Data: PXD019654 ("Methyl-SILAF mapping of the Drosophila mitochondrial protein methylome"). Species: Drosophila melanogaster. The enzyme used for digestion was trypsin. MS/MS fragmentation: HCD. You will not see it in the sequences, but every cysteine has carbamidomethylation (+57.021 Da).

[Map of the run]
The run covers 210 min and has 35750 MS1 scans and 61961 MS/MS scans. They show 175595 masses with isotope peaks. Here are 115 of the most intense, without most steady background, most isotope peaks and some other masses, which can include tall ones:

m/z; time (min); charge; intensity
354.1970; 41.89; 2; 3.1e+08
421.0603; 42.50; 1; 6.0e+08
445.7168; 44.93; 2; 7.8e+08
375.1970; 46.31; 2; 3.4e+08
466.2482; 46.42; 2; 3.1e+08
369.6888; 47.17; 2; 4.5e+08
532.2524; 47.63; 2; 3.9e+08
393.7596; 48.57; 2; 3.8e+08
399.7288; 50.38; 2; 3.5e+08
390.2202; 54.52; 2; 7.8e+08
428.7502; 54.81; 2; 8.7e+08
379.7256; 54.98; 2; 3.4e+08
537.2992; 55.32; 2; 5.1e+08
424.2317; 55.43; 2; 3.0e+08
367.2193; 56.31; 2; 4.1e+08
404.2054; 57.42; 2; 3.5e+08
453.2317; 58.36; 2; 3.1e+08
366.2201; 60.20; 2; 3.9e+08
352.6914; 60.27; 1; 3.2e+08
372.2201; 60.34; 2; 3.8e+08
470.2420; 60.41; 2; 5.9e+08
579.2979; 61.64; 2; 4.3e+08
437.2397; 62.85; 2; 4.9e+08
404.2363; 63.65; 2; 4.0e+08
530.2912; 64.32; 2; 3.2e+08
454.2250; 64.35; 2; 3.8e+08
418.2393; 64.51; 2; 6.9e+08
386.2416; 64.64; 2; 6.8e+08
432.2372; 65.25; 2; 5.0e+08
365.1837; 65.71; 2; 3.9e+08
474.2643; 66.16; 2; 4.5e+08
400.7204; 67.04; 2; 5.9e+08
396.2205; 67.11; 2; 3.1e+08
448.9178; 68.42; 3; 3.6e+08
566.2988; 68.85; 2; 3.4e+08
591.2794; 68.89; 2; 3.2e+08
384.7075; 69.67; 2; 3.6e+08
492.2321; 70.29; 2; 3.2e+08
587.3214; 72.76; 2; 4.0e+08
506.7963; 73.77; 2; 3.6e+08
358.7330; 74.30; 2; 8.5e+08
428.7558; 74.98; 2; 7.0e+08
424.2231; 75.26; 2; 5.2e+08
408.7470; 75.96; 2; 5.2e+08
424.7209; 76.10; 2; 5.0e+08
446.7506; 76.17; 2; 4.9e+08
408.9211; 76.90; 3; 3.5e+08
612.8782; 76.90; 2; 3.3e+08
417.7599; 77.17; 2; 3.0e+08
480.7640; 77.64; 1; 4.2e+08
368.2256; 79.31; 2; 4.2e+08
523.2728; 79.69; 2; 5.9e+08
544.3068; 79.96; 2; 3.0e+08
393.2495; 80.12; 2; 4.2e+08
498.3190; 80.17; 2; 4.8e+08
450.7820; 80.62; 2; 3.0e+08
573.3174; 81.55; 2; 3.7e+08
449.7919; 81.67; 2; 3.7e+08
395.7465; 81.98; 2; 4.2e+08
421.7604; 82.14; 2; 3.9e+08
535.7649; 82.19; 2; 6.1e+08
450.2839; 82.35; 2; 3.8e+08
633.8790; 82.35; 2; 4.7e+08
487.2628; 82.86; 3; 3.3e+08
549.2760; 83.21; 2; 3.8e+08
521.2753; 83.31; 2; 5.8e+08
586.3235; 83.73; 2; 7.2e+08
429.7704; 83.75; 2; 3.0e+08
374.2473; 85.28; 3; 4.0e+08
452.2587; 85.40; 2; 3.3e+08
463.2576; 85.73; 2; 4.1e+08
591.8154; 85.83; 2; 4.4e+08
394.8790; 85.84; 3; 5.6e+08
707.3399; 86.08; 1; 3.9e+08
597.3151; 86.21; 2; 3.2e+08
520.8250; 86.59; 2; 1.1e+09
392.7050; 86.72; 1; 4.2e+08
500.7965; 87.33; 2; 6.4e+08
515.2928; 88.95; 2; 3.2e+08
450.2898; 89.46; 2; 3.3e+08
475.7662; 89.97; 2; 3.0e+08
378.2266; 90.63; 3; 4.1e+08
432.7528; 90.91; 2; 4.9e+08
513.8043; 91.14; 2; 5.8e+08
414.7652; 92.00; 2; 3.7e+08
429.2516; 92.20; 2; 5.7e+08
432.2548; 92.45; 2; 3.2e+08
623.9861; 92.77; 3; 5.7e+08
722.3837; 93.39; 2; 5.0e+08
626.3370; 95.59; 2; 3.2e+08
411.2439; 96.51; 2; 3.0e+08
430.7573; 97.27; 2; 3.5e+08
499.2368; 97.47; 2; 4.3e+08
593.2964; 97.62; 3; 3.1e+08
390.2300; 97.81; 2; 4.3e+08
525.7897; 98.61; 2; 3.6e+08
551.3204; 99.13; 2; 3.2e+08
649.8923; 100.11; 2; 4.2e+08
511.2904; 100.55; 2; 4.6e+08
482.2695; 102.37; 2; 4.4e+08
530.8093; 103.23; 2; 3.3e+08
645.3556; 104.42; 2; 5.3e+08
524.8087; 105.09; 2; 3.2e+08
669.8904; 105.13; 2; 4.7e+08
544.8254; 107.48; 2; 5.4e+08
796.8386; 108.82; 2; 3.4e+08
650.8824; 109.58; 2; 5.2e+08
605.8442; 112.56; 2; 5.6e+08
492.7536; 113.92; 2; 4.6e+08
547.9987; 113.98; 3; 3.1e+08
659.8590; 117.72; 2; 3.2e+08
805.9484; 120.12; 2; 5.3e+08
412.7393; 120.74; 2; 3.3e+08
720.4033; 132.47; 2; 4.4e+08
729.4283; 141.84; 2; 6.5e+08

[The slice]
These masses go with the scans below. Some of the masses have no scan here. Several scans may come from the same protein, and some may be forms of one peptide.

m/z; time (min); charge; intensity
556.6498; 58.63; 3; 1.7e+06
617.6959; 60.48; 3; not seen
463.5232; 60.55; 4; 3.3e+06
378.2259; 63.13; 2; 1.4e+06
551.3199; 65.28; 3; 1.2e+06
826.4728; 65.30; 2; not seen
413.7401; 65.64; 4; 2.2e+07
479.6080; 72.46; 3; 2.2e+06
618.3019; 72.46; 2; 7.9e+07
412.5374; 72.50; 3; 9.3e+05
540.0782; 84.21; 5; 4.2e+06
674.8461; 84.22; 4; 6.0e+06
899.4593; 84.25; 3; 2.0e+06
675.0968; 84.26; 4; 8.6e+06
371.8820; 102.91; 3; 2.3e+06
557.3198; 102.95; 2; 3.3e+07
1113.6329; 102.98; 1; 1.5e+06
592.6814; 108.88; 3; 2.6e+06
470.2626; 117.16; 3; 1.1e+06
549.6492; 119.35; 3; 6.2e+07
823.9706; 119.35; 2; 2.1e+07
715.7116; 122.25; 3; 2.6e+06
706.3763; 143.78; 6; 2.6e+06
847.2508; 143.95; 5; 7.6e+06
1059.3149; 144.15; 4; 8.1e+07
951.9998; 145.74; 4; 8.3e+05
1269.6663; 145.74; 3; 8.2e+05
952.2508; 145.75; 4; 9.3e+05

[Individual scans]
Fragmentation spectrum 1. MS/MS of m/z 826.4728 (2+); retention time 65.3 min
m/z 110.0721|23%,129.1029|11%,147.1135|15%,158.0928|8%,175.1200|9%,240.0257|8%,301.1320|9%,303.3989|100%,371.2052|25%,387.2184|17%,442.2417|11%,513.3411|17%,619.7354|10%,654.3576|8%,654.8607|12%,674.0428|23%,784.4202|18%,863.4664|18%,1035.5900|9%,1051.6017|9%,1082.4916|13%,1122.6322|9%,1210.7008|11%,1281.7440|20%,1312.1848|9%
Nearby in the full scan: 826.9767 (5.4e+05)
Annotation: y1 +K at 147.1135, y3 +HS at 371.2052, y4 +A at 442.2417, b3 +VMR at 387.2184, b7 at 784.4202, b11 at 1210.7008, b12 +A at 1281.7440, y1-H2O at 129.1029, imm. H at 110.0721
What it could be:
* VMRPGKDITLVAHSK (90%)
From: Pyruvate dehydrogenase E1 component subunit beta, mitochondrial (Pdhb, Q7K5K3)

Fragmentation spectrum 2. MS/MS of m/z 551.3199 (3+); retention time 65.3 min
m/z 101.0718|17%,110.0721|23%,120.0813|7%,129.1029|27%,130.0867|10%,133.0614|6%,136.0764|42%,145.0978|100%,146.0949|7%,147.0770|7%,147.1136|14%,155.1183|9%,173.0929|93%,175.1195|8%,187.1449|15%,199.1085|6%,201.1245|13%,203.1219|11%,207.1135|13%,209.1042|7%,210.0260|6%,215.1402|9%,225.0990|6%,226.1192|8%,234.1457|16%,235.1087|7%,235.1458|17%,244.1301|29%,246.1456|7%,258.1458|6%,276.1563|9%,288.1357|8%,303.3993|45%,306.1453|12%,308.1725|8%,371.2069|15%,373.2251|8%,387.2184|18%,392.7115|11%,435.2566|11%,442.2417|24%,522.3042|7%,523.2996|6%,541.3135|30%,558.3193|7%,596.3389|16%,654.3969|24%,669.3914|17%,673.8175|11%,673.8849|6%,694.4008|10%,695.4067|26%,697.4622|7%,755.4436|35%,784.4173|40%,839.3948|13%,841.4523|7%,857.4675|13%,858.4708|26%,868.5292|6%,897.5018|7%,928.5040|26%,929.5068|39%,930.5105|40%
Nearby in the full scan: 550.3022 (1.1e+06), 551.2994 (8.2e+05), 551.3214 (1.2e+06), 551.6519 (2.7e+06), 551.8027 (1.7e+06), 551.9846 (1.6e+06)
The same neutral mass as scan 1, at another charge and at about the same time. Shared peaks include scan 1's b3, b7, y1, y3 and y4.
Annotation: y1 +K at 147.1136, y2 +S at 234.1457, y3 +H at 371.2069, y4 +A at 442.2417, y5 +V at 541.3135, y6 +L at 654.3969, y7 +T at 755.4436, y8 +I at 868.5292, b3 +VMR at 387.2184, b6 +PGK at 669.3914, b7 +D at 784.4173, b7 2+ at 392.7115, b8 +I at 897.5018, y1-H2O at 129.1029, y1-NH3 at 130.0867, y5-H2O at 523.2996, a2 at 203.1219, int VAH at 308.1725, imm. H at 110.0721
What it could be:
* VMRPGKDITLVAHSK (99%)
From: Pyruvate dehydrogenase E1 component subunit beta, mitochondrial (Pdhb, Q7K5K3)

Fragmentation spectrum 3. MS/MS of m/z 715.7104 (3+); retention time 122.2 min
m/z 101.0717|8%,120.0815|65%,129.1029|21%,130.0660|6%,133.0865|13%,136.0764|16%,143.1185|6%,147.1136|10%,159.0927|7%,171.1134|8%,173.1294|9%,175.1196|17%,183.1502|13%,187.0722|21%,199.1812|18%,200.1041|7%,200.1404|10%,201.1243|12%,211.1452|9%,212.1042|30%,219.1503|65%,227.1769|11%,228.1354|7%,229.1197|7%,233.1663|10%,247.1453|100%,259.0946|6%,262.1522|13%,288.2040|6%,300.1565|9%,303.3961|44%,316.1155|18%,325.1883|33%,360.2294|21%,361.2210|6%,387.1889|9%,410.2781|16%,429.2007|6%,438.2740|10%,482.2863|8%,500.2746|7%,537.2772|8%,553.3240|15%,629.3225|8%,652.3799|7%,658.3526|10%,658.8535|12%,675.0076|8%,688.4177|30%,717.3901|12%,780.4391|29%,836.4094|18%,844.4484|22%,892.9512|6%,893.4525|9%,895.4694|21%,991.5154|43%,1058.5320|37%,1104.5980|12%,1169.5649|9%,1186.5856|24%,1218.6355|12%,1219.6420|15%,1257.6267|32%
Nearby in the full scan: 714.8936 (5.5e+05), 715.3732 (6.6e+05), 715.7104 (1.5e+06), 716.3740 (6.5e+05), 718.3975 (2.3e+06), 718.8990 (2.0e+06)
Annotation: y1 +R at 175.1196, y2 +S at 262.1522, y3 +V at 361.2210, y5 +YK at 652.3799, y7 +GA at 780.4391, y8 +D at 895.4694, y9 +Y at 1058.5320, y10 +Q at 1186.5856, y11 +A at 1257.6267, y11 2+ at 629.3225, y15 2+ at 836.4094, y16 2+ +L at 892.9512, b2 +VF at 247.1453, b3 +I at 360.2294, y10-NH3 at 1169.5649, a2 at 219.1503, int LG-CO at 143.1185, int LG at 171.1134, int GE at 187.0722, int IL-CO at 199.1812, int AQ at 200.1041, int EV-CO at 201.1243, int IL at 227.1769, int EV at 229.1197, int EE at 259.0946, int LGE at 300.1565, int GEE at 316.1155, int LGEE at 429.2007, imm. Q at 101.0717, imm. F at 120.0815, imm. Y at 136.0764, y16 2+ iso1 at 893.4525
What it could be:
* VFILGEEVAQYDGAYKVSR as its M+1 isotope (99%)
From: Pyruvate dehydrogenase E1 component subunit beta, mitochondrial (Pdhb, Q7K5K3)

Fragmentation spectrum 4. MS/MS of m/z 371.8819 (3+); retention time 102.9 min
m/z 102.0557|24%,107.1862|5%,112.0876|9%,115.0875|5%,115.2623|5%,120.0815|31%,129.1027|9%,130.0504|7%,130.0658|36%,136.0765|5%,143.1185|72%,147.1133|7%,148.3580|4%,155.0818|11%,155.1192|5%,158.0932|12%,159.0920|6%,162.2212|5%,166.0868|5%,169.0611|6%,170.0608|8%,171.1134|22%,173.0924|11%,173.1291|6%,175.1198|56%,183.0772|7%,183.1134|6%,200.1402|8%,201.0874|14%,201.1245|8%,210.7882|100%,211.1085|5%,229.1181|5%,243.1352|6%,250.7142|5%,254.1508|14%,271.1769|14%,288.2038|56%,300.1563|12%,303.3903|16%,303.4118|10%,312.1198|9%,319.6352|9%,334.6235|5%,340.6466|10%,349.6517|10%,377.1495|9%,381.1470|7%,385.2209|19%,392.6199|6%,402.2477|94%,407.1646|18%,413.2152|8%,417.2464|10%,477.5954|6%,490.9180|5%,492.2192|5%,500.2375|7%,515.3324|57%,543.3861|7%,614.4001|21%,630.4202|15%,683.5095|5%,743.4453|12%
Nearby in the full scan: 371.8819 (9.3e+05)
Annotation: y1 +R at 175.1198, y2 +L at 288.2038, y3 +N at 402.2477, y4 +I at 515.3324, y5 +V at 614.4001, y6 +E at 743.4453, b2 +GI at 171.1134, b3 +E at 300.1563, b5 +AE at 500.2375, y1-NH3 at 158.0932, y2-NH3 at 271.1769, y3-NH3 at 385.2209, a2 at 143.1185, int EA-CO at 173.0924, int EA-H2O at 183.0772, int EA at 201.0874, int EV-CO at 201.1245, int EV-H2O at 211.1085, int EV at 229.1181, int IE at 243.1352, imm. E at 102.0557, imm. R-NH3 at 112.0876
What it could be:
* GIEAEVINLR (99%)
From: Pyruvate dehydrogenase E1 component subunit beta, mitochondrial (Pdhb, Q7K5K3)

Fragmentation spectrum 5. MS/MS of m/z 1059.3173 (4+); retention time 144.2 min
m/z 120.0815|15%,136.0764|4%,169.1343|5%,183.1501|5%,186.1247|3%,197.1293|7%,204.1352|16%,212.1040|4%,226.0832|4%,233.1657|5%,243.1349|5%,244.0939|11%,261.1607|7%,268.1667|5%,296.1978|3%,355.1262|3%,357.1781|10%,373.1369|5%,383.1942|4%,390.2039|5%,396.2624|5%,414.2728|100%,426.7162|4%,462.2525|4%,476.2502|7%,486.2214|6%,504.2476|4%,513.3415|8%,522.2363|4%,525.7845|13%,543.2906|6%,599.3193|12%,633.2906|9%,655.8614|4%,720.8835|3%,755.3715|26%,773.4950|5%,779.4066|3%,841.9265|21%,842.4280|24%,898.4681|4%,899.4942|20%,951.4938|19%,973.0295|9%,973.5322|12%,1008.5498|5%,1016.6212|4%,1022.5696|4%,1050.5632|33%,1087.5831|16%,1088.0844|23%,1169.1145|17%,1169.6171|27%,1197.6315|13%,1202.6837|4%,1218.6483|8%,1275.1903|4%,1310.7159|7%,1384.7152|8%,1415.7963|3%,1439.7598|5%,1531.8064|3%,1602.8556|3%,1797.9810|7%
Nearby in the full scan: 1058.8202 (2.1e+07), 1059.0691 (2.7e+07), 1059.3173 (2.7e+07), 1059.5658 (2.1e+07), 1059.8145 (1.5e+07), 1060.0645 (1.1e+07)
Annotation: y2 +GK at 204.1352, y4 +PI at 414.2728, y5 +V at 513.3415, y7 +FL at 773.4950, y9 +KD at 1016.6212, y11 +AD at 1202.6837, y13 +NV at 1415.7963, y17 at 1797.9810, y17 2+ at 899.4942, y18 2+ +F at 973.0295, y19 2+ +A at 1008.5498, y21 2+ +GT at 1087.5831, y22 2+ +Y at 1169.1145, y23 2+ +V at 1218.6483, y24 2+ +L at 1275.1903, b5 at 543.2906, b7 +PD at 755.3715, b8 2+ +P at 426.7162, b9 +V at 951.4938, b9 2+ at 476.2502, b10 +V at 1050.5632, b10 2+ at 525.7845, b11 +F at 1197.6315, b11 2+ at 599.3193, b12 +L at 1310.7159, b12 2+ at 655.8614, b13 +E at 1439.7598, b15 2+ +NE at 841.9265, b16 2+ +L at 898.4681, y2-H2O at 186.1247, y4-H2O at 396.2624, a10 at 1022.5696, int PV-CO at 169.1343, int PV at 197.1293, int EN-H2O at 226.0832, int FL-CO at 233.1657, int LE at 243.1349, int EN at 244.0939, int FL at 261.1607, int PVA at 268.1667, int PVV at 296.1978, int ENE-H2O at 355.1262, int LEN at 357.1781, int ENE at 373.1369, int PVAD at 383.1942, int FLE at 390.2039, int LENE at 486.2214, int FLEN at 504.2476, imm. F at 120.0815, imm. Y at 136.0764, b15 2+ iso1 at 842.4280, y18 2+ iso1 at 973.5322, y21 2+ iso1 at 1088.0844, y22 2+ iso1 at 1169.6171
What it could be:
* SAIRDPDPVVFLENELVYGTAFPVADNVADKDFLVPIGK as its M+3 isotope (99%)
From: Pyruvate dehydrogenase E1 component subunit beta, mitochondrial (Pdhb, Q7K5K3)

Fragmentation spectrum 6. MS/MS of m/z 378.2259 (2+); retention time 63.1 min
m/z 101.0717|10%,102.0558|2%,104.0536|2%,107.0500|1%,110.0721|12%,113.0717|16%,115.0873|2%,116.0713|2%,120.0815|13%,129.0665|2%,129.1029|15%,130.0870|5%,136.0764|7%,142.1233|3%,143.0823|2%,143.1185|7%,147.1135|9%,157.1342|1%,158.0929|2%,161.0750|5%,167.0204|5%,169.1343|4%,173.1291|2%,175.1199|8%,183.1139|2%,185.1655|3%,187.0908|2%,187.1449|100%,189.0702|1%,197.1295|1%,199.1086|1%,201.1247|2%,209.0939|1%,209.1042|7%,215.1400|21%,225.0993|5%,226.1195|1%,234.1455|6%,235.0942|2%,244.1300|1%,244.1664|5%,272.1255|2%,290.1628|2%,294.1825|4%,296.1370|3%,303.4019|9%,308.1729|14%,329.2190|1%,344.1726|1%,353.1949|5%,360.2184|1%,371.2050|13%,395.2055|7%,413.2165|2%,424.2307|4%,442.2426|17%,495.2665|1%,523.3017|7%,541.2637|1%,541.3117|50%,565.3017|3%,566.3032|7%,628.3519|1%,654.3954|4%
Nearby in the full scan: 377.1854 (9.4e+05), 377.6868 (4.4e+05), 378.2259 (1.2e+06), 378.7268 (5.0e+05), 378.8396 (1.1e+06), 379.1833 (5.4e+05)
Against scan 1, the neutral mass is about 896.49 Da lighter. Shared peaks include scan 1's y1, y3 and y4.
Annotation: y1 +K at 147.1135, y2 +S at 234.1455, y3 +H at 371.2050, y4 +A at 442.2426, y5 +V at 541.3117, y6 +L at 654.3954, b2 +TL at 215.1400, y1-H2O at 129.1029, y1-NH3 at 130.0870, y3-H2O at 353.1949, y4-H2O at 424.2307, y5-H2O at 523.3017, b2-H2O at 197.1295, a2 at 187.1449, int AH at 209.1042, int HS at 225.0993, int AHS at 296.1370, int VAH at 308.1729, int VAHS at 395.2055, imm. H at 110.0721
What it could be:
* TLVAHSK (99%)
From: Pyruvate dehydrogenase E1 component subunit beta, mitochondrial (Pdhb, Q7K5K3)

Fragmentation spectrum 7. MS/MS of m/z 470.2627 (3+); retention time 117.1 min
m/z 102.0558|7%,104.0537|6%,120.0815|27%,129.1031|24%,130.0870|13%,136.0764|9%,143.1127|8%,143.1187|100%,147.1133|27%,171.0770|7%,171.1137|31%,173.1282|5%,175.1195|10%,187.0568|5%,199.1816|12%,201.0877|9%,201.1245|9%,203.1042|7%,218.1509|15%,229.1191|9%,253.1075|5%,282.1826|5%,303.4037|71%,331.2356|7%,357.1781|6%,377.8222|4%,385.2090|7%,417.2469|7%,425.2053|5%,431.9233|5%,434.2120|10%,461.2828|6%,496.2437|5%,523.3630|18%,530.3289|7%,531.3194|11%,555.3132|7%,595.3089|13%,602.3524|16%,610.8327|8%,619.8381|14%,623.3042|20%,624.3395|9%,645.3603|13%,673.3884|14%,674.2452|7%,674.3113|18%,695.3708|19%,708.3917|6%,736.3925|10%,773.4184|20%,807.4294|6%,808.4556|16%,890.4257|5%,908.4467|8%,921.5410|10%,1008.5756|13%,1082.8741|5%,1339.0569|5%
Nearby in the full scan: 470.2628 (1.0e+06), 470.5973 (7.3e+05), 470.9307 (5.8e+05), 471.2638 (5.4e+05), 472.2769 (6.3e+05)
Annotation: nothing assigned
What it could be: unidentified

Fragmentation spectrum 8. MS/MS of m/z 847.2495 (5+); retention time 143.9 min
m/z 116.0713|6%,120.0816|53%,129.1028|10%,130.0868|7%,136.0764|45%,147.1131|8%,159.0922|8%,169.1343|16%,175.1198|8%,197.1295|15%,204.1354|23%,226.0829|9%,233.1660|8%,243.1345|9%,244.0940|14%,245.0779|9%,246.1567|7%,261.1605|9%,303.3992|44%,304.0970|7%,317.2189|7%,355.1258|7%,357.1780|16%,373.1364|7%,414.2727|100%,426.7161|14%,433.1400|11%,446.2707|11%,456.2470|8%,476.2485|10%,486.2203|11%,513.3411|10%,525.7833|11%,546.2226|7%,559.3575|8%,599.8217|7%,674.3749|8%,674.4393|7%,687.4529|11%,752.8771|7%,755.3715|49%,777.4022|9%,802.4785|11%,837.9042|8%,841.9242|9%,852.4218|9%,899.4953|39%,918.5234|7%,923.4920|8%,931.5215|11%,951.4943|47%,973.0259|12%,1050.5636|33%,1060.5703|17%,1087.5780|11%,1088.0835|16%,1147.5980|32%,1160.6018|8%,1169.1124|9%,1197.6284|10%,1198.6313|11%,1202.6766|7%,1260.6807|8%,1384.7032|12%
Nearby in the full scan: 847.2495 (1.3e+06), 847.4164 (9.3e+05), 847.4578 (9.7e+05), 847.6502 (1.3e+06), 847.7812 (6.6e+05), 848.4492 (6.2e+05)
Annotation: y1 +K at 147.1131, y2 +G at 204.1354, y3 +I at 317.2189, y4 +P at 414.2727, y5 +V at 513.3411, y11 at 1202.6766, y17 2+ at 899.4953, y18 2+ +F at 973.0259, y21 2+ +GTA at 1087.5780, y22 2+ +Y at 1169.1124, b7 at 755.3715, b8 +P at 852.4218, b8 2+ at 426.7161, b9 +V at 951.4943, b9 2+ at 476.2485, b10 +V at 1050.5636, b10 2+ at 525.7833, b11 +F at 1197.6284, b14 2+ +LEN at 777.4022, b15 2+ +E at 841.9242, y1-H2O at 129.1028, y1-NH3 at 130.0868, y22-NH3 2+ at 1160.6018, a9 at 923.4920, int PV-CO at 169.1343, int PV at 197.1295, int EN-H2O at 226.0829, int FL-CO at 233.1660, int LE at 243.1345, int EN at 244.0940, int FL at 261.1605, int ENE-H2O at 355.1258, int LEN at 357.1780, int ENE at 373.1364, int NELV at 456.2470, int LENE at 486.2203, imm. F at 120.0816, imm. Y at 136.0764, y21 2+ iso1 at 1088.0835, b11 iso1 at 1198.6313
What it could be:
* SAIRDPDPVVFLENELVYGTAFPVADNVADKDFLVPIGK as its M+1 isotope (90%)
From: Pyruvate dehydrogenase E1 component subunit beta, mitochondrial (Pdhb, Q7K5K3)

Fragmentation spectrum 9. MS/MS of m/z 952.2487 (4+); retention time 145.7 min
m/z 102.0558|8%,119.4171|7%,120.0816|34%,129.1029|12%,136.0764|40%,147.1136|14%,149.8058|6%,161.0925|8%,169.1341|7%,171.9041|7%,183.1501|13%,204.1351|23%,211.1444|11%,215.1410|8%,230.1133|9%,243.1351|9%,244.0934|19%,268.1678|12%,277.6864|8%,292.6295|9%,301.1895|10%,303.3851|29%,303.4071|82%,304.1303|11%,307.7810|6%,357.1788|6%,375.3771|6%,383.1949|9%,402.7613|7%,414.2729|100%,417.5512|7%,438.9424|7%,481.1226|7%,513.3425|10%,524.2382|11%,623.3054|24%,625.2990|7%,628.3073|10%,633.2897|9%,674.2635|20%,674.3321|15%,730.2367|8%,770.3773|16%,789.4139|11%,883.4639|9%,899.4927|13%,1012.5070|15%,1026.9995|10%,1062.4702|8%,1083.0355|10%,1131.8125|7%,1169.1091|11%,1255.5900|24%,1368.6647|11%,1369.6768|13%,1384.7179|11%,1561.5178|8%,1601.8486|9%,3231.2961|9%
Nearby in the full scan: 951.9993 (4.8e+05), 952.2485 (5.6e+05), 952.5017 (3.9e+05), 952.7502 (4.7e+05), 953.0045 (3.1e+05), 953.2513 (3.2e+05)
Annotation: y1 +K at 147.1136, y2 +G at 204.1351, y4 +PI at 414.2729, y5 +V at 513.3425, y15 at 1601.8486, y17 2+ +PV at 899.4927, y22 2+ at 1169.1091, b5 at 524.2382, b6 +V at 623.3054, b7 +F at 770.3773, b8 +L at 883.4639, b9 +E at 1012.5070, b11 +NE at 1255.5900, b12 +L at 1368.6647, y1-H2O at 129.1029, int PI-CO at 183.1501, int PI at 211.1444, int LE-CO at 215.1410, int GTA at 230.1133, int LE at 243.1351, int EN at 244.0934, int PVA at 268.1678, int LEN at 357.1788, int PVAD at 383.1949, imm. E at 102.0558, imm. F at 120.0816, imm. Y at 136.0764, b12 iso1 at 1369.6768
What it could be:
* DPDPVVFLENELVYGTAFPVADNVADKDFLVPIGK as its M+2 isotope (90%)
From: Pyruvate dehydrogenase E1 component subunit beta, mitochondrial (Pdhb, Q7K5K3)

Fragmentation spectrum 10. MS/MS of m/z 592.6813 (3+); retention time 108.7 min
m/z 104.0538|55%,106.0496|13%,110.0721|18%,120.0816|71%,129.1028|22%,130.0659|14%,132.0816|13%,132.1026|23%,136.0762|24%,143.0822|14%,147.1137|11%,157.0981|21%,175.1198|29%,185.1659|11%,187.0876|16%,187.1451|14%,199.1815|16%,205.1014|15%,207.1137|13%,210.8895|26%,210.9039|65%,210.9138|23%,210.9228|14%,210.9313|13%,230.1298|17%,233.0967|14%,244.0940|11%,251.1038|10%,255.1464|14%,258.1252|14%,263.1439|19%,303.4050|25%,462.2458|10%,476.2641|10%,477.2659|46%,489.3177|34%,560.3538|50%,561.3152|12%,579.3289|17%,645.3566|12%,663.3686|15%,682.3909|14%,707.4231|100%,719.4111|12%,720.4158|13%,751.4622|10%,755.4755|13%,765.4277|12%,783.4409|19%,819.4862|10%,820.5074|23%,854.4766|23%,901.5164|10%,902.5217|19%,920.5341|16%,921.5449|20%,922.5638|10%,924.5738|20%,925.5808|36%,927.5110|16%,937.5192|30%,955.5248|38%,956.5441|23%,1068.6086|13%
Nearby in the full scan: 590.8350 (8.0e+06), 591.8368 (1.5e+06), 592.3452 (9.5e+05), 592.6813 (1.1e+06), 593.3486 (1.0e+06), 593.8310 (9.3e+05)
Annotation: y1 +K at 147.1137, y4 +SVR at 489.3177, y5 +A at 560.3538, y6 +F at 707.4231, y7 +I at 820.5074, b6 at 682.3909, b7 +T at 783.4409, b8 +A at 854.4766, b9 +T at 955.5248, b10 +I at 1068.6086, y1-H2O at 129.1028, b7-H2O at 765.4277, b9-H2O at 937.5192, imm. F at 120.0816
What it could be:
* SIRPLDTATIFASVRK as its M+1 isotope (99%)
From: Pyruvate dehydrogenase E1 component subunit beta, mitochondrial (Pdhb, Q7K5K3)

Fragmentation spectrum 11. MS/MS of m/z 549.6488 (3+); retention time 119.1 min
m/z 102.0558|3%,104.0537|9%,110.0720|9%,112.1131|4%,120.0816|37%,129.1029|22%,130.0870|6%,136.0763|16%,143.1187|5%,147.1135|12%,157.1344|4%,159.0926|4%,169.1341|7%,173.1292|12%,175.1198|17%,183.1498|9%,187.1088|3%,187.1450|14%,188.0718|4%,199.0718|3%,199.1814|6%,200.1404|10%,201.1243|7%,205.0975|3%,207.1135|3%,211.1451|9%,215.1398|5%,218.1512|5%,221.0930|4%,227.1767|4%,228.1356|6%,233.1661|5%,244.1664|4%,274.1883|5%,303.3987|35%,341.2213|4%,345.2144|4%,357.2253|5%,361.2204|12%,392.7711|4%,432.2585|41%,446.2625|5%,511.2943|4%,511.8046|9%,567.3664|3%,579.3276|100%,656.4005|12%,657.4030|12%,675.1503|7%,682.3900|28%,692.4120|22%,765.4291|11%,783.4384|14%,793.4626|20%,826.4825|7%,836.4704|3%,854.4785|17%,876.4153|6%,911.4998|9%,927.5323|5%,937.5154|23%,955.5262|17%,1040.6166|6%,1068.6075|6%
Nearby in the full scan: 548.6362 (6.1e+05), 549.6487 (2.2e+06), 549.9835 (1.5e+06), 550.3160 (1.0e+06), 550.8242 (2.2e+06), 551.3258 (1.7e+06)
Annotation: y1 +R at 175.1198, y2 +V at 274.1883, y3 +S at 361.2204, y4 +A at 432.2585, y5 +F at 579.3276, y6 +I at 692.4120, y7 +T at 793.4626, b2 +SI at 201.1243, b3 +R at 357.2253, b5 +PL at 567.3664, b6 +D at 682.3900, b7 +T at 783.4384, b8 +A at 854.4785, b9 +T at 955.5262, b10 +I at 1068.6075, b7-H2O at 765.4291, b8-H2O at 836.4704, b9-H2O at 937.5154, a2 at 173.1292, a8 at 826.4825, a9 at 927.5323, a10 at 1040.6166, int PL-CO at 183.1498, int SV at 187.1088, int TI-CO at 187.1450, int PL at 211.1451, int TI at 215.1398, imm. F at 120.0816
What it could be:
* SIRPLDTATIFASVR (99%)
From: Pyruvate dehydrogenase E1 component subunit beta, mitochondrial (Pdhb, Q7K5K3)

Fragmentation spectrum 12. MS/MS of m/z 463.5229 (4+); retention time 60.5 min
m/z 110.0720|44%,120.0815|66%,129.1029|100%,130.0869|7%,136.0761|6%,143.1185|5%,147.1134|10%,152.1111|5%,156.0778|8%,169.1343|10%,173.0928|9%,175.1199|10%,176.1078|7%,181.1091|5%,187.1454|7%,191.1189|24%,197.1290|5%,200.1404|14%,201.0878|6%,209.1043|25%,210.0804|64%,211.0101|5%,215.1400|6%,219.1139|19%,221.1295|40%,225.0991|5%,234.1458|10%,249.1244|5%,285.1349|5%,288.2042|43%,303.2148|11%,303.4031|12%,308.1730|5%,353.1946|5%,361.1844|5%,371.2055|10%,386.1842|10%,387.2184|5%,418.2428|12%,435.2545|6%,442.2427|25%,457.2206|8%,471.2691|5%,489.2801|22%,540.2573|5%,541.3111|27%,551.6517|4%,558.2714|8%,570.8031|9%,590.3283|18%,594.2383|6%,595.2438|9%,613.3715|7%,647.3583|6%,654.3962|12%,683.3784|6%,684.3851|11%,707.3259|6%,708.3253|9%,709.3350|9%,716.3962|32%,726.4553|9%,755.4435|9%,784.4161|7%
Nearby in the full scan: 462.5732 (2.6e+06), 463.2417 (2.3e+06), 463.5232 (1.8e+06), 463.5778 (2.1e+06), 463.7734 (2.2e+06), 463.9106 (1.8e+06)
Compared with scan 2, this peptide measures about 199.12 Da heavier. Shared peaks include scan 2's y1, y2, y3, y4, y5, y6 and y7.
Annotation: y1 +K at 147.1134, y2 +S at 234.1458, y3 +H at 371.2055, y4 +A at 442.2427, y5 +V at 541.3111, y5 3+ at 181.1091, y6 +L at 654.3962, y7 +T at 755.4435, b2 +AK at 200.1404, y1-H2O at 129.1029, y1-NH3 at 130.0869, y3-H2O at 353.1946, int VAH at 308.1730, int VMR at 387.2184, imm. H at 110.0720
What it could be:
* AKVMRPGKDITLVAHSK (99%)
From: Pyruvate dehydrogenase E1 component subunit beta, mitochondrial (Pdhb, Q7K5K3)

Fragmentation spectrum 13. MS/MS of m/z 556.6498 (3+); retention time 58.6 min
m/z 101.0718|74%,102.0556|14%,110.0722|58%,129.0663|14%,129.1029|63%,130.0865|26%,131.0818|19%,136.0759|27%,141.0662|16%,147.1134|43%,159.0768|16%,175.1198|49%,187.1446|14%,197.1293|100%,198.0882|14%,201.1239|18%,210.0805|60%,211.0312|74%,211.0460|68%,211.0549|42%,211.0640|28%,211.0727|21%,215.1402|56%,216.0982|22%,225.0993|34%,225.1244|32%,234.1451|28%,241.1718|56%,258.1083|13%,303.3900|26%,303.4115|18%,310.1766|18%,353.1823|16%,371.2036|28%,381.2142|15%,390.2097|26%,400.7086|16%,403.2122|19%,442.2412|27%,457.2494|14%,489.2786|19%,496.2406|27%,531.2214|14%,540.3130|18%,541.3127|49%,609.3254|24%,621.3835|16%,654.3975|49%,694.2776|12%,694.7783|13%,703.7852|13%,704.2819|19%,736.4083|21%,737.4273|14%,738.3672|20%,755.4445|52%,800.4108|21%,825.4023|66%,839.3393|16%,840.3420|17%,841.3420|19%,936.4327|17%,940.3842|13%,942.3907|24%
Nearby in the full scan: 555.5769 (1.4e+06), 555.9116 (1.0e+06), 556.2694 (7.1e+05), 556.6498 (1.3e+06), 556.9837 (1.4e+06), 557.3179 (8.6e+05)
Against scan 2, this peptide measures about 15.99 Da heavier. Recurring here: scan 2's y1, y2, y3, y4, y5, y6 and y7. Moved by the same mass, divided by the ion's charge: that scan's b3 to 403.2122, b7 to 800.4108, b7 2+ to 400.7086.
Annotation: y1 +K at 147.1134, y2 +S at 234.1451, y3 +H at 371.2036, y4 +A at 442.2412, y5 +V at 541.3127, y6 +L at 654.3975, y7 +T at 755.4445, b3 +VM[Oxidation]R at 403.2122, b7 at 800.4108, b7 2+ at 400.7086, b8 2+ +I at 457.2494, y1-H2O at 129.1029, y1-NH3 at 130.0865, y7-H2O at 737.4273, b6-CH4SO at 621.3835, b7-CH4SO at 736.4083, imm. H at 110.0722
What it could be:
* VM[Oxidation]RPGKDITLVAHSK (99%)
From: Pyruvate dehydrogenase E1 component subunit beta, mitochondrial (Pdhb, Q7K5K3)
Likely co-fragmented peptide: ASQSEIDAYK, charge 2, m/z 556.27; its peaks: b2 at 159.0768, y2 at 310.1766, y3 at 381.2142, y4 at 496.2406, y5 at 609.3254, y6 at 738.3672, y7 at 825.4023

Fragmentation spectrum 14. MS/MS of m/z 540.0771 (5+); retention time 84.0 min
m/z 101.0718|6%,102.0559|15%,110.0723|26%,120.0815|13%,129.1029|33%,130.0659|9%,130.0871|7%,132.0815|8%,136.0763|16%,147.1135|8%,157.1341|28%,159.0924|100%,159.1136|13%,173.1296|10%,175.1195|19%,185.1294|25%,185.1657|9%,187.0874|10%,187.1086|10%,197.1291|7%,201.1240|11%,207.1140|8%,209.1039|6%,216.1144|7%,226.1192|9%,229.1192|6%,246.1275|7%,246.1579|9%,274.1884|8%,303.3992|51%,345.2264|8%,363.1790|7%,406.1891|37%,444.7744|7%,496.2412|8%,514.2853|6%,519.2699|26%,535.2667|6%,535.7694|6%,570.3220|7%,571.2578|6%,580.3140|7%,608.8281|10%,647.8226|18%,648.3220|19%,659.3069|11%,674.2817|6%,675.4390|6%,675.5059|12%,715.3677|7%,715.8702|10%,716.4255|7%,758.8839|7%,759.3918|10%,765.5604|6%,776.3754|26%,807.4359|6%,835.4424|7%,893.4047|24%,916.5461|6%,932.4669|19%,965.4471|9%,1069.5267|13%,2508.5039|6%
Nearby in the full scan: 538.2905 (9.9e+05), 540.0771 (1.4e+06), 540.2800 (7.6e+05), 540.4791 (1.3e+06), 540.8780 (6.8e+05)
Annotation: y1 +R at 175.1195, y2 +A at 246.1579, y3 +C at 406.1891, y4 +I at 519.2699, y5 +E at 648.3220, y7 +GA at 776.3754, y9 +GV at 932.4669, y10 +H at 1069.5267, y10 2+ at 535.2667, y12 2+ +PQ at 647.8226, b6 at 716.4255, b8 +TV at 916.5461, b10 2+ +EN at 580.3140, b11 2+ +G at 608.8281, b9-H2O 2+ at 514.2853, int VT-CO at 173.1296, int VT at 201.1240, int PQ at 226.1192, int VE at 229.1192, int PQH at 363.1790, imm. Q at 101.0718, imm. E at 102.0559, imm. H at 110.0723, imm. W at 159.0924, y10 2+ iso1 at 535.7694
What it could be:
* KTHHLVTVENGWPQHGVGAEICAR (99%)
From: Pyruvate dehydrogenase E1 component subunit beta, mitochondrial (Pdhb, Q7K5K3)

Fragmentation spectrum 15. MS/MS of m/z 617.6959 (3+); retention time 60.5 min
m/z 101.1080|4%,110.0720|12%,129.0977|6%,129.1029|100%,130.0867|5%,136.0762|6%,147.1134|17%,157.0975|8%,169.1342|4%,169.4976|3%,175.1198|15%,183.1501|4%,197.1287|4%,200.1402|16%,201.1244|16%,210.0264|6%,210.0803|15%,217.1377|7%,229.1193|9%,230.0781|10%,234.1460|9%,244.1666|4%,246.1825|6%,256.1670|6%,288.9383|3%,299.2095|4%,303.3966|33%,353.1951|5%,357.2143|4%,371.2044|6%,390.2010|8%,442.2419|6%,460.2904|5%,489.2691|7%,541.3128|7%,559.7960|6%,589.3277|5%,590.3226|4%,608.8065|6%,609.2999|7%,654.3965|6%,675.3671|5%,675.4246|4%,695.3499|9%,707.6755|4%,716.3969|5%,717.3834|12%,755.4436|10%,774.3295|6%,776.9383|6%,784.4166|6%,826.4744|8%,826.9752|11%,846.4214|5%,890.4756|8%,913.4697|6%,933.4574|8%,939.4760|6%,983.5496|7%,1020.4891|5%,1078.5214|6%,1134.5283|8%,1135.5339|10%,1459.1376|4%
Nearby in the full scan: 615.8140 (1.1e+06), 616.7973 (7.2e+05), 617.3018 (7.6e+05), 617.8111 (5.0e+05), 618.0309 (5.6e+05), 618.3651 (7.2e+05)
Same neutral mass as scan 12, at another charge and at about the same time. The peaks in common include scan 12's b2, y1, y2, y3, y4, y5, y6 and y7.
Annotation: y1 +K at 147.1134, y2 +S at 234.1460, y3 +H at 371.2044, y4 +A at 442.2419, y5 +V at 541.3128, y6 +L at 654.3965, y7 +T at 755.4436, y14 2+ at 776.9383, y15 2+ +V at 826.4744, b2 +AK at 200.1402, b3 +V at 299.2095, b9 at 983.5496, y1-H2O at 129.1029, y1-NH3 at 130.0867, y3-H2O at 353.1951, int KDI at 357.2143, imm. K at 101.1080, imm. H at 110.0720, y15 2+ iso1 at 826.9752
What it could be:
* AKVMRPGKDITLVAHSK (99%)
From: Pyruvate dehydrogenase E1 component subunit beta, mitochondrial (Pdhb, Q7K5K3)

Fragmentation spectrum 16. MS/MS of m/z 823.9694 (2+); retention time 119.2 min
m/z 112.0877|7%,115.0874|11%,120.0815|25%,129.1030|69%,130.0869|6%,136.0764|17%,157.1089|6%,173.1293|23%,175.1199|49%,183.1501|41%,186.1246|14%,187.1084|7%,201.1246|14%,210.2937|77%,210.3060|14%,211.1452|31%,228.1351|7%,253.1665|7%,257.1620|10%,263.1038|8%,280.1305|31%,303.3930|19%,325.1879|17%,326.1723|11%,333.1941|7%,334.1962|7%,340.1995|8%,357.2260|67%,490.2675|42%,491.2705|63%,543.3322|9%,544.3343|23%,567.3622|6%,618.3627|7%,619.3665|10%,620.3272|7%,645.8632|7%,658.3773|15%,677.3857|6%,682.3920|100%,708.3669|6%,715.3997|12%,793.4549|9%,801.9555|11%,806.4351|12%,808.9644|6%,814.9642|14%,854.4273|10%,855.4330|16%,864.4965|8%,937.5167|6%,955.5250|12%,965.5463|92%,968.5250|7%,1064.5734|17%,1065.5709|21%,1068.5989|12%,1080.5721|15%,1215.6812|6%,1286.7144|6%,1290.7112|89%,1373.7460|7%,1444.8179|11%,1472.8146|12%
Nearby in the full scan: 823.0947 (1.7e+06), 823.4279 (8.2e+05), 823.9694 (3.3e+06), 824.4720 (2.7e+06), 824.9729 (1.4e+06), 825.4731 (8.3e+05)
Same neutral mass as scan 11, at another charge and at about the same time. Recurring here: scan 11's b2, b3, b5, b6, b9, b10, y1 and y7.
Annotation: y1 +R at 175.1199, y7 at 793.4549, y8 +A at 864.4965, y9 +T at 965.5463, y10 +D at 1080.5721, y12 +PL at 1290.7112, y12 2+ at 645.8632, b2 +SI at 201.1246, b3 +R at 357.2260, b5 +PL at 567.3622, b6 +D at 682.3920, b9 +TAT at 955.5250, b10 +I at 1068.5989, b11 +F at 1215.6812, b12 +A at 1286.7144, b13 +S at 1373.7460, b14 +V at 1472.8146, y1-H2O at 157.1089, y2-NH3 at 257.1620, y13-NH3 2+ at 715.3997, b3-NH3 at 340.1995, b9-H2O at 937.5167, a2 at 173.1293, a14 at 1444.8179, precursor-H2O 2+ at 814.9642, int PL-CO at 183.1501, int SV at 187.1084, int PL at 211.1452, int PLD at 326.1723, imm. R-NH3 at 112.0877, imm. F at 120.0815
What it could be:
* SIRPLDTATIFASVR (99%)
From: Pyruvate dehydrogenase E1 component subunit beta, mitochondrial (Pdhb, Q7K5K3)

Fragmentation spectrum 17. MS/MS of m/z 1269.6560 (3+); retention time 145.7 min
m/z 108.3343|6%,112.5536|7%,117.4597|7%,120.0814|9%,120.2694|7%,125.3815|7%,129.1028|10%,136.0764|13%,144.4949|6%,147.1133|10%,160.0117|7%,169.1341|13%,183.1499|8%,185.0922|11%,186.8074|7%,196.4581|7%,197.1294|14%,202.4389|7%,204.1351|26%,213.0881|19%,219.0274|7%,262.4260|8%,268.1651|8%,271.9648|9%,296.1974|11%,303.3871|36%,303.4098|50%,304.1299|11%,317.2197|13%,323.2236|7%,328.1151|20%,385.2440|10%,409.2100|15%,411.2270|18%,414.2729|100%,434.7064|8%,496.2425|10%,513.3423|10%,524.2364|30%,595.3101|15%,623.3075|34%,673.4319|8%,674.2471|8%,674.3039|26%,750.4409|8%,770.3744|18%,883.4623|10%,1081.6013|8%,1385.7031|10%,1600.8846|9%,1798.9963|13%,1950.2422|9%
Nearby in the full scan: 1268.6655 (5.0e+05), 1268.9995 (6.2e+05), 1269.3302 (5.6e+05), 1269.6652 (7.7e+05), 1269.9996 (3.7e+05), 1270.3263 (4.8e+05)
Annotation: y1 +K at 147.1133, y2 +G at 204.1351, y3 +I at 317.2197, y4 +P at 414.2729, y5 +V at 513.3423, b2 +DP at 213.0881, b3 +D at 328.1151, b5 +PV at 524.2364, b6 +V at 623.3075, b7 +F at 770.3744, b8 +L at 883.4623, y1-H2O at 129.1028, a2 at 185.0922, a5 at 496.2425, a6 at 595.3101, int PV-CO at 169.1341, int PV at 197.1294, int PVA at 268.1651, int PVV at 296.1974, int PDPV at 409.2100, int DPVV at 411.2270, imm. F at 120.0814, imm. Y at 136.0764
What it could be:
* DPDPVVFLENELVYGTAFPVADN[Deamidated]VADKDFLVPIGK as its M+2 isotope (40%)
* DPDPVVFLEN[Deamidated]ELVYGTAFPVADNVADKDFLVPIGK as its M+2 isotope (35%)
* DPDPVVFLENELVYGTAFPVADNVADKDFLVPIGK as its M+3 isotope (15%)
The extra dalton could be deamidation or an isotope peak.
From: Pyruvate dehydrogenase E1 component subunit beta, mitochondrial (Pdhb, Q7K5K3)

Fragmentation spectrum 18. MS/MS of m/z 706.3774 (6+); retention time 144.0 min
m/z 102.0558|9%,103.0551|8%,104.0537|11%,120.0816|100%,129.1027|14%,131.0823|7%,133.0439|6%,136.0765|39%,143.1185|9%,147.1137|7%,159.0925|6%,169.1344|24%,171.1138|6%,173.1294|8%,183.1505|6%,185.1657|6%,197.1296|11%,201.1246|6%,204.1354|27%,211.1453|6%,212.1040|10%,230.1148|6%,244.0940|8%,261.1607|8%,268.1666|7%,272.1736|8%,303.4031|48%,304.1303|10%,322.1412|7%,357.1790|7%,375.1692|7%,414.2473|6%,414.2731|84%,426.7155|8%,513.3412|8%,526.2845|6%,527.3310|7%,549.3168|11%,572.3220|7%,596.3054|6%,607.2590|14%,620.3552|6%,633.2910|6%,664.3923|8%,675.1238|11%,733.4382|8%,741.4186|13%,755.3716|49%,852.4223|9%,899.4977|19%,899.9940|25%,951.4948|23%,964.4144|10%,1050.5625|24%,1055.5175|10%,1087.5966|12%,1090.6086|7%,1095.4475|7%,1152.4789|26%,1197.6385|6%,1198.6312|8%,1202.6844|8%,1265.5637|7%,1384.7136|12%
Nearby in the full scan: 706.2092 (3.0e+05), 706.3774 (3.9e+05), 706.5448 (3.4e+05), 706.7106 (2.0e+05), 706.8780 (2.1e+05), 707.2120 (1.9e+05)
Annotation: y1 +K at 147.1137, y2 +G at 204.1354, y4 +PI at 414.2731, y5 +V at 513.3412, y11 at 1202.6844, y17 2+ at 899.4977, b7 at 755.3716, b8 +P at 852.4223, b8 2+ at 426.7155, b9 +V at 951.4948, b10 +V at 1050.5625, b11 +F at 1197.6385, y1-H2O at 129.1027, a2 at 131.0823, int VA-CO at 143.1185, int PV-CO at 169.1344, int VA at 171.1138, int PI-CO at 183.1505, int PV at 197.1296, int PI at 211.1453, int GTA-H2O at 212.1040, int GTA at 230.1148, int EN at 244.0940, int FL at 261.1607, int PVA at 268.1666, int YGT-H2O at 304.1303, int YGT at 322.1412, int LEN at 357.1790, int PVADNV at 596.3054, imm. E at 102.0558, imm. F at 120.0816, imm. Y at 136.0765, y17 2+ iso1 at 899.9940
What it could be:
* SAIRDPDPVVFLENELVYGTAFPVADNVADKDFLVPIGK as its M+2 isotope (80%)
* SAIRDPDPVVFLEN[Deamidated]ELVYGTAFPVADNVADKDFLVPIGK as its M+1 isotope (5%)
The extra dalton could be deamidation or an isotope peak.
From: Pyruvate dehydrogenase E1 component subunit beta, mitochondrial (Pdhb, Q7K5K3)

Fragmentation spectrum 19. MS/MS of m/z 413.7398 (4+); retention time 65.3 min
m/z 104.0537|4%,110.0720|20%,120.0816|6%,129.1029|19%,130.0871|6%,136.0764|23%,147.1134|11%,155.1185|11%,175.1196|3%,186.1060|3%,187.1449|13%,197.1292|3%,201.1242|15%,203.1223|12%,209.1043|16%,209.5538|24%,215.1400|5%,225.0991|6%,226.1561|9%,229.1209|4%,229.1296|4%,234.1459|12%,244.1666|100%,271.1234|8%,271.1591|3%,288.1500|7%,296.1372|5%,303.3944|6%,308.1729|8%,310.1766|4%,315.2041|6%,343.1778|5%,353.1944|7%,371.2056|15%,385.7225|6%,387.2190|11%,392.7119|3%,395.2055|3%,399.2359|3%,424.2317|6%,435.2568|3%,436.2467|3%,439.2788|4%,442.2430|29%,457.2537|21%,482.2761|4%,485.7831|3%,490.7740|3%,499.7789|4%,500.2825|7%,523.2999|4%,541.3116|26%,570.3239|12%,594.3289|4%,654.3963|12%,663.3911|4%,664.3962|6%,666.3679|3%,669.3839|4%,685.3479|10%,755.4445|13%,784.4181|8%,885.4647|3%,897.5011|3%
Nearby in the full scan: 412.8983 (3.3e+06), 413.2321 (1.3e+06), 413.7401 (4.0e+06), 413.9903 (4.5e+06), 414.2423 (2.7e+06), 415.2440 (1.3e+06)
Same neutral mass as scan 1, in a different charge state and at about the same time. Shared peaks include scan 1's b3, b7, y1, y3 and y4.
Annotation: y1 +K at 147.1134, y2 +S at 234.1459, y3 +H at 371.2056, y3 2+ at 186.1060, y4 +A at 442.2430, y5 +V at 541.3116, y5 2+ at 271.1591, y6 +L at 654.3963, y7 +T at 755.4445, b3 +VMR at 387.2190, b6 +PGK at 669.3839, b7 +D at 784.4181, b7 2+ at 392.7119, b8 +I at 897.5011, b9 2+ +T at 499.7789, y1-H2O at 129.1029, y1-NH3 at 130.0871, y3-H2O at 353.1944, y4-H2O at 424.2317, y5-H2O at 523.2999, b9-H2O 2+ at 490.7740, a2 at 203.1223, int AHS at 296.1372, int VAH at 308.1729, int VAHS at 395.2055, int RPGK at 439.2788, imm. M at 104.0537, imm. H at 110.0720
What it could be:
* VMRPGKDITLVAHSK (99%)
From: Pyruvate dehydrogenase E1 component subunit beta, mitochondrial (Pdhb, Q7K5K3)

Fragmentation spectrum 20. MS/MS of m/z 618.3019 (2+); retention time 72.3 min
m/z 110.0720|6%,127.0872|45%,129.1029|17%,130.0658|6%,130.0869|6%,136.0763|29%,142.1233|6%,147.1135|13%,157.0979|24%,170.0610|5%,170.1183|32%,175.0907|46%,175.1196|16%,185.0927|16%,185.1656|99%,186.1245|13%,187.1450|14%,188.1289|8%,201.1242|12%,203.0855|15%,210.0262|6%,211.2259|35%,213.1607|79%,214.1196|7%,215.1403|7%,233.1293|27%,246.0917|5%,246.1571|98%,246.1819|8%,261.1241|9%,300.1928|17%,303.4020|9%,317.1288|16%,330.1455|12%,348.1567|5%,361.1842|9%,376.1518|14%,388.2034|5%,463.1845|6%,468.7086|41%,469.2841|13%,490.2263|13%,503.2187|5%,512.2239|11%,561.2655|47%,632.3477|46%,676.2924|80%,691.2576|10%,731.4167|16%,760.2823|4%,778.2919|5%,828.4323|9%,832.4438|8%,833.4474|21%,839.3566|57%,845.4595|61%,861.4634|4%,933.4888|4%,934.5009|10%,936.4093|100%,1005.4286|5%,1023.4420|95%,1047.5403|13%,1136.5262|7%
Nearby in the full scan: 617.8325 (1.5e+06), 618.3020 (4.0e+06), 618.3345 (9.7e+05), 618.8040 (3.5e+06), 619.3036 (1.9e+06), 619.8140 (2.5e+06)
Annotation: y1 +R at 175.1196, y2 +A at 246.1571, y3 +D at 361.1842, y4 +E at 490.2263, y5 +A at 561.2655, y6 +D at 676.2924, y7 +Y at 839.3566, y8 +P at 936.4093, y8 2+ at 468.7086, y9 +S at 1023.4420, y9 2+ at 512.2239, y10 +L at 1136.5262, b2 +VL at 213.1607, b3 +S at 300.1928, y9-H2O at 1005.4286, y9-H2O 2+ at 503.2187, a2 at 185.1656, int SP-CO at 157.0979, int SP at 185.0927, int LS at 201.1242, int PY-CO at 233.1293, int PY at 261.1241, int SPY-H2O at 330.1455, int SPY at 348.1567, int PYD at 376.1518, int SPYD at 463.1845, int PYDAED at 691.2576, imm. Y at 136.0763
What it could be:
* VLSPYDAEDAR (99%)
From: Pyruvate dehydrogenase E1 component subunit beta, mitochondrial (Pdhb, Q7K5K3)

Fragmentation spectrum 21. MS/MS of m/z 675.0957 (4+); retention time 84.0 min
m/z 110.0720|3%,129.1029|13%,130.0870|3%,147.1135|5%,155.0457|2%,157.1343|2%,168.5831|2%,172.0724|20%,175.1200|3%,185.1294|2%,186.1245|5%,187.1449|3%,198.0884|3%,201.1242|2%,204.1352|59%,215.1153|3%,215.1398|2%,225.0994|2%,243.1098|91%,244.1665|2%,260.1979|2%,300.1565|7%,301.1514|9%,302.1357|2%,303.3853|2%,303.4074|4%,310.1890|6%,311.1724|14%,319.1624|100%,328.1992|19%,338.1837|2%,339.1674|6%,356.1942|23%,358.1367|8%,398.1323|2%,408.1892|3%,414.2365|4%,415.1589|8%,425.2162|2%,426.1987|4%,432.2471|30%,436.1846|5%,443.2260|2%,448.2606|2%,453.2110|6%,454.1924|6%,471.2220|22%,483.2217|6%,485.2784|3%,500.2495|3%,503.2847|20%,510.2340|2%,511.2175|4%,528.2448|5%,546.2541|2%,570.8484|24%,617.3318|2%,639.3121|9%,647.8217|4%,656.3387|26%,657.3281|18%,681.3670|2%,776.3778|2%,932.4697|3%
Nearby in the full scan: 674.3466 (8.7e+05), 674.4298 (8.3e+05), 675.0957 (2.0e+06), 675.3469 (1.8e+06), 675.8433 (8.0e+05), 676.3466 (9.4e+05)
Annotation: nothing assigned
What it could be: not identified

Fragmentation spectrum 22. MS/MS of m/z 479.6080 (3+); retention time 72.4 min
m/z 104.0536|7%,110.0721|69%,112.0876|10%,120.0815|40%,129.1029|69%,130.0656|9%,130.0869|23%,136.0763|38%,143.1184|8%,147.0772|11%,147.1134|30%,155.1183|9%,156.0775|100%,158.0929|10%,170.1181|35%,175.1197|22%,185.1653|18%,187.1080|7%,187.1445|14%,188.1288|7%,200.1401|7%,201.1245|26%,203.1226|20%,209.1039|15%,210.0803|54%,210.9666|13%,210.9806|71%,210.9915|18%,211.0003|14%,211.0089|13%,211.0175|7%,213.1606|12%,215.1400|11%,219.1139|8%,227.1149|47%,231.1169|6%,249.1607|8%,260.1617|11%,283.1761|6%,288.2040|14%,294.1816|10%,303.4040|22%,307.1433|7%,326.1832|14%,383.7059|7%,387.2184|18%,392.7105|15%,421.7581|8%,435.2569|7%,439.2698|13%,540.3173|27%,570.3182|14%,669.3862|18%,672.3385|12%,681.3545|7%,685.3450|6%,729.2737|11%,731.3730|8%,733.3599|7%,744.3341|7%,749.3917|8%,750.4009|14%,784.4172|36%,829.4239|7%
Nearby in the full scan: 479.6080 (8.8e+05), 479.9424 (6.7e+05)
Compared with scan 19, the neutral mass is about 215.13 Da lighter. The peaks in common include scan 19's b3, b6, b7 and b7 2+. Shifted by that mass: that scan's y3 to 156.0775 (y1 here), y4 to 227.1149 (y2 here), y5 to 326.1832 (y3 here), y6 to 439.2698 (y4 here), y7 to 540.3173 (y5 here).
Annotation: y1 +H at 156.0775, y2 +A at 227.1149, y3 +V at 326.1832, y4 +L at 439.2698, y5 +T at 540.3173, b2 +VM at 231.1169, b3 +R at 387.2184, b6 +PGK at 669.3862, b7 +D at 784.4172, b7 2+ at 392.7105, y2-H2O at 209.1039, b7-H2O 2+ at 383.7059, a2 at 203.1226, int PGK at 283.1761, imm. M at 104.0536, imm. H at 110.0721, imm. R-NH3 at 112.0876
What it could be:
* VMRPGKDITLVAH (99%)
From: Pyruvate dehydrogenase E1 component subunit beta, mitochondrial (Pdhb, Q7K5K3)

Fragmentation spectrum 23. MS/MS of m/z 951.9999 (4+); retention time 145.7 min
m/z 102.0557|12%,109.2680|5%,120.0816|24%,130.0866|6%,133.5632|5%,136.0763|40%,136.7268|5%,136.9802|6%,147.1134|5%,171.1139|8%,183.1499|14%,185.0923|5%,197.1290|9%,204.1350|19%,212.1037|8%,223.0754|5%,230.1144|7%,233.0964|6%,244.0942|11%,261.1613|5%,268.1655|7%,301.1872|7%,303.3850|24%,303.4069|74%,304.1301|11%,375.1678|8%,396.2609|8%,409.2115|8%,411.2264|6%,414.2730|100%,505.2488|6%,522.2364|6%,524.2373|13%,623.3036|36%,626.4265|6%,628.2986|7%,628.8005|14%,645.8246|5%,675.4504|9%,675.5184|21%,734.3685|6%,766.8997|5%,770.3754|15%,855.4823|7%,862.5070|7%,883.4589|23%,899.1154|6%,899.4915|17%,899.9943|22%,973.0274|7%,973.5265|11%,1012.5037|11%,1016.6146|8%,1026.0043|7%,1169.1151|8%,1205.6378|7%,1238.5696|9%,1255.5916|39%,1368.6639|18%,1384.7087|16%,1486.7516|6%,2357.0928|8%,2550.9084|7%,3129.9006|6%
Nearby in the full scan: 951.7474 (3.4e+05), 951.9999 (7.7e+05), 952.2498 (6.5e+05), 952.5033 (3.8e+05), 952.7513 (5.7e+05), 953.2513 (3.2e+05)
Annotation: y1 +K at 147.1134, y2 +G at 204.1350, y4 +PI at 414.2730, y6 +LV at 626.4265, y9 +KDF at 1016.6146, y17 2+ at 899.4915, y18 2+ +F at 973.0274, y22 2+ at 1169.1151, b5 at 524.2373, b6 +V at 623.3036, b7 +F at 770.3754, b8 +L at 883.4589, b9 +E at 1012.5037, b11 +NE at 1255.5916, b12 +L at 1368.6639, y1-NH3 at 130.0866, y4-H2O at 396.2609, b11-NH3 at 1238.5696, a2 at 185.0923, int VA at 171.1139, int PV at 197.1290, int GTA-H2O at 212.1037, int GTA at 230.1144, int EN at 244.0942, int FL at 261.1613, int PVA at 268.1655, int PDPV at 409.2115, int DPVV at 411.2264, imm. E at 102.0557, imm. F at 120.0816, imm. Y at 136.0763, y17 2+ iso1 at 899.9943, y18 2+ iso1 at 973.5265
What it could be:
* DPDPVVFLENELVYGTAFPVADNVADKDFLVPIGK as its M+1 isotope (90%)
From: Pyruvate dehydrogenase E1 component subunit beta, mitochondrial (Pdhb, Q7K5K3)

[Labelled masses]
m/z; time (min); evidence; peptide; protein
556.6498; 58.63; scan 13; VM[Oxidation]RPGKDITLVAHSK; Pdhb
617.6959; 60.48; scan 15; AKVMRPGKDITLVAHSK; Pdhb
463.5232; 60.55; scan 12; AKVMRPGKDITLVAHSK; Pdhb
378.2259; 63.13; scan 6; TLVAHSK; Pdhb
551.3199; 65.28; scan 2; VMRPGKDITLVAHSK; Pdhb
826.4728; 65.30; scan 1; VMRPGKDITLVAHSK; Pdhb
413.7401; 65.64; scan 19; VMRPGKDITLVAHSK; Pdhb
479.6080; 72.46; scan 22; VMRPGKDITLVAH; Pdhb
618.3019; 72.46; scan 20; VLSPYDAEDAR; Pdhb
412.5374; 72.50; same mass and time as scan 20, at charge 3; VLSPYDAEDAR; Pdhb
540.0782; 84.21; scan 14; KTHHLVTVENGWPQHGVGAEICAR; Pdhb
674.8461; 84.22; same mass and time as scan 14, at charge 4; KTHHLVTVENGWPQHGVGAEICAR; Pdhb
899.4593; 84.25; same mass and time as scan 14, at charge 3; KTHHLVTVENGWPQHGVGAEICAR; Pdhb
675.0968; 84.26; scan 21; no label; -
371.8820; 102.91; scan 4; GIEAEVINLR; Pdhb
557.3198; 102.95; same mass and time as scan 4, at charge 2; GIEAEVINLR; Pdhb
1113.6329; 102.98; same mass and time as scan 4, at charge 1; GIEAEVINLR; Pdhb
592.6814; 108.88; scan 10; SIRPLDTATIFASVRK as its M+1 isotope; Pdhb
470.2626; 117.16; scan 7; no label; -
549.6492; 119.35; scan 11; SIRPLDTATIFASVR; Pdhb
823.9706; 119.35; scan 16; SIRPLDTATIFASVR; Pdhb
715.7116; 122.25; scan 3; VFILGEEVAQYDGAYKVSR as its M+1 isotope; Pdhb
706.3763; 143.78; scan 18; SAIRDPDPVVFLENELVYGTAFPVADNVADKDFLVPIGK as its M+2 isotope (uncertain); Pdhb
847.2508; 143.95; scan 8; SAIRDPDPVVFLENELVYGTAFPVADNVADKDFLVPIGK as its M+1 isotope; Pdhb
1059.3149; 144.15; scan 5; SAIRDPDPVVFLENELVYGTAFPVADNVADKDFLVPIGK as its M+3 isotope; Pdhb
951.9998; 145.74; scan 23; DPDPVVFLENELVYGTAFPVADNVADKDFLVPIGK as its M+1 isotope; Pdhb
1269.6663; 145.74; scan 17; DPDPVVFLENELVYGTAFPVADN[Deamidated]VADKDFLVPIGK as its M+2 isotope (uncertain); Pdhb
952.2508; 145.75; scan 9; DPDPVVFLENELVYGTAFPVADNVADKDFLVPIGK as its M+2 isotope; Pdhb

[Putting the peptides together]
- Scans 1, 2, 3, 4, 5, 6, 8, 9, 10, 11, 12, 13, 14, 15, 16, 17, 18, 19, 20, 22 and 23: 12 peptides of Pyruvate dehydrogenase E1 component subunit beta, mitochondrial (Pdhb, Q7K5K3). These scans cover residues 49-67, 170-180, 185-240 and 256-304 of its 365 residues.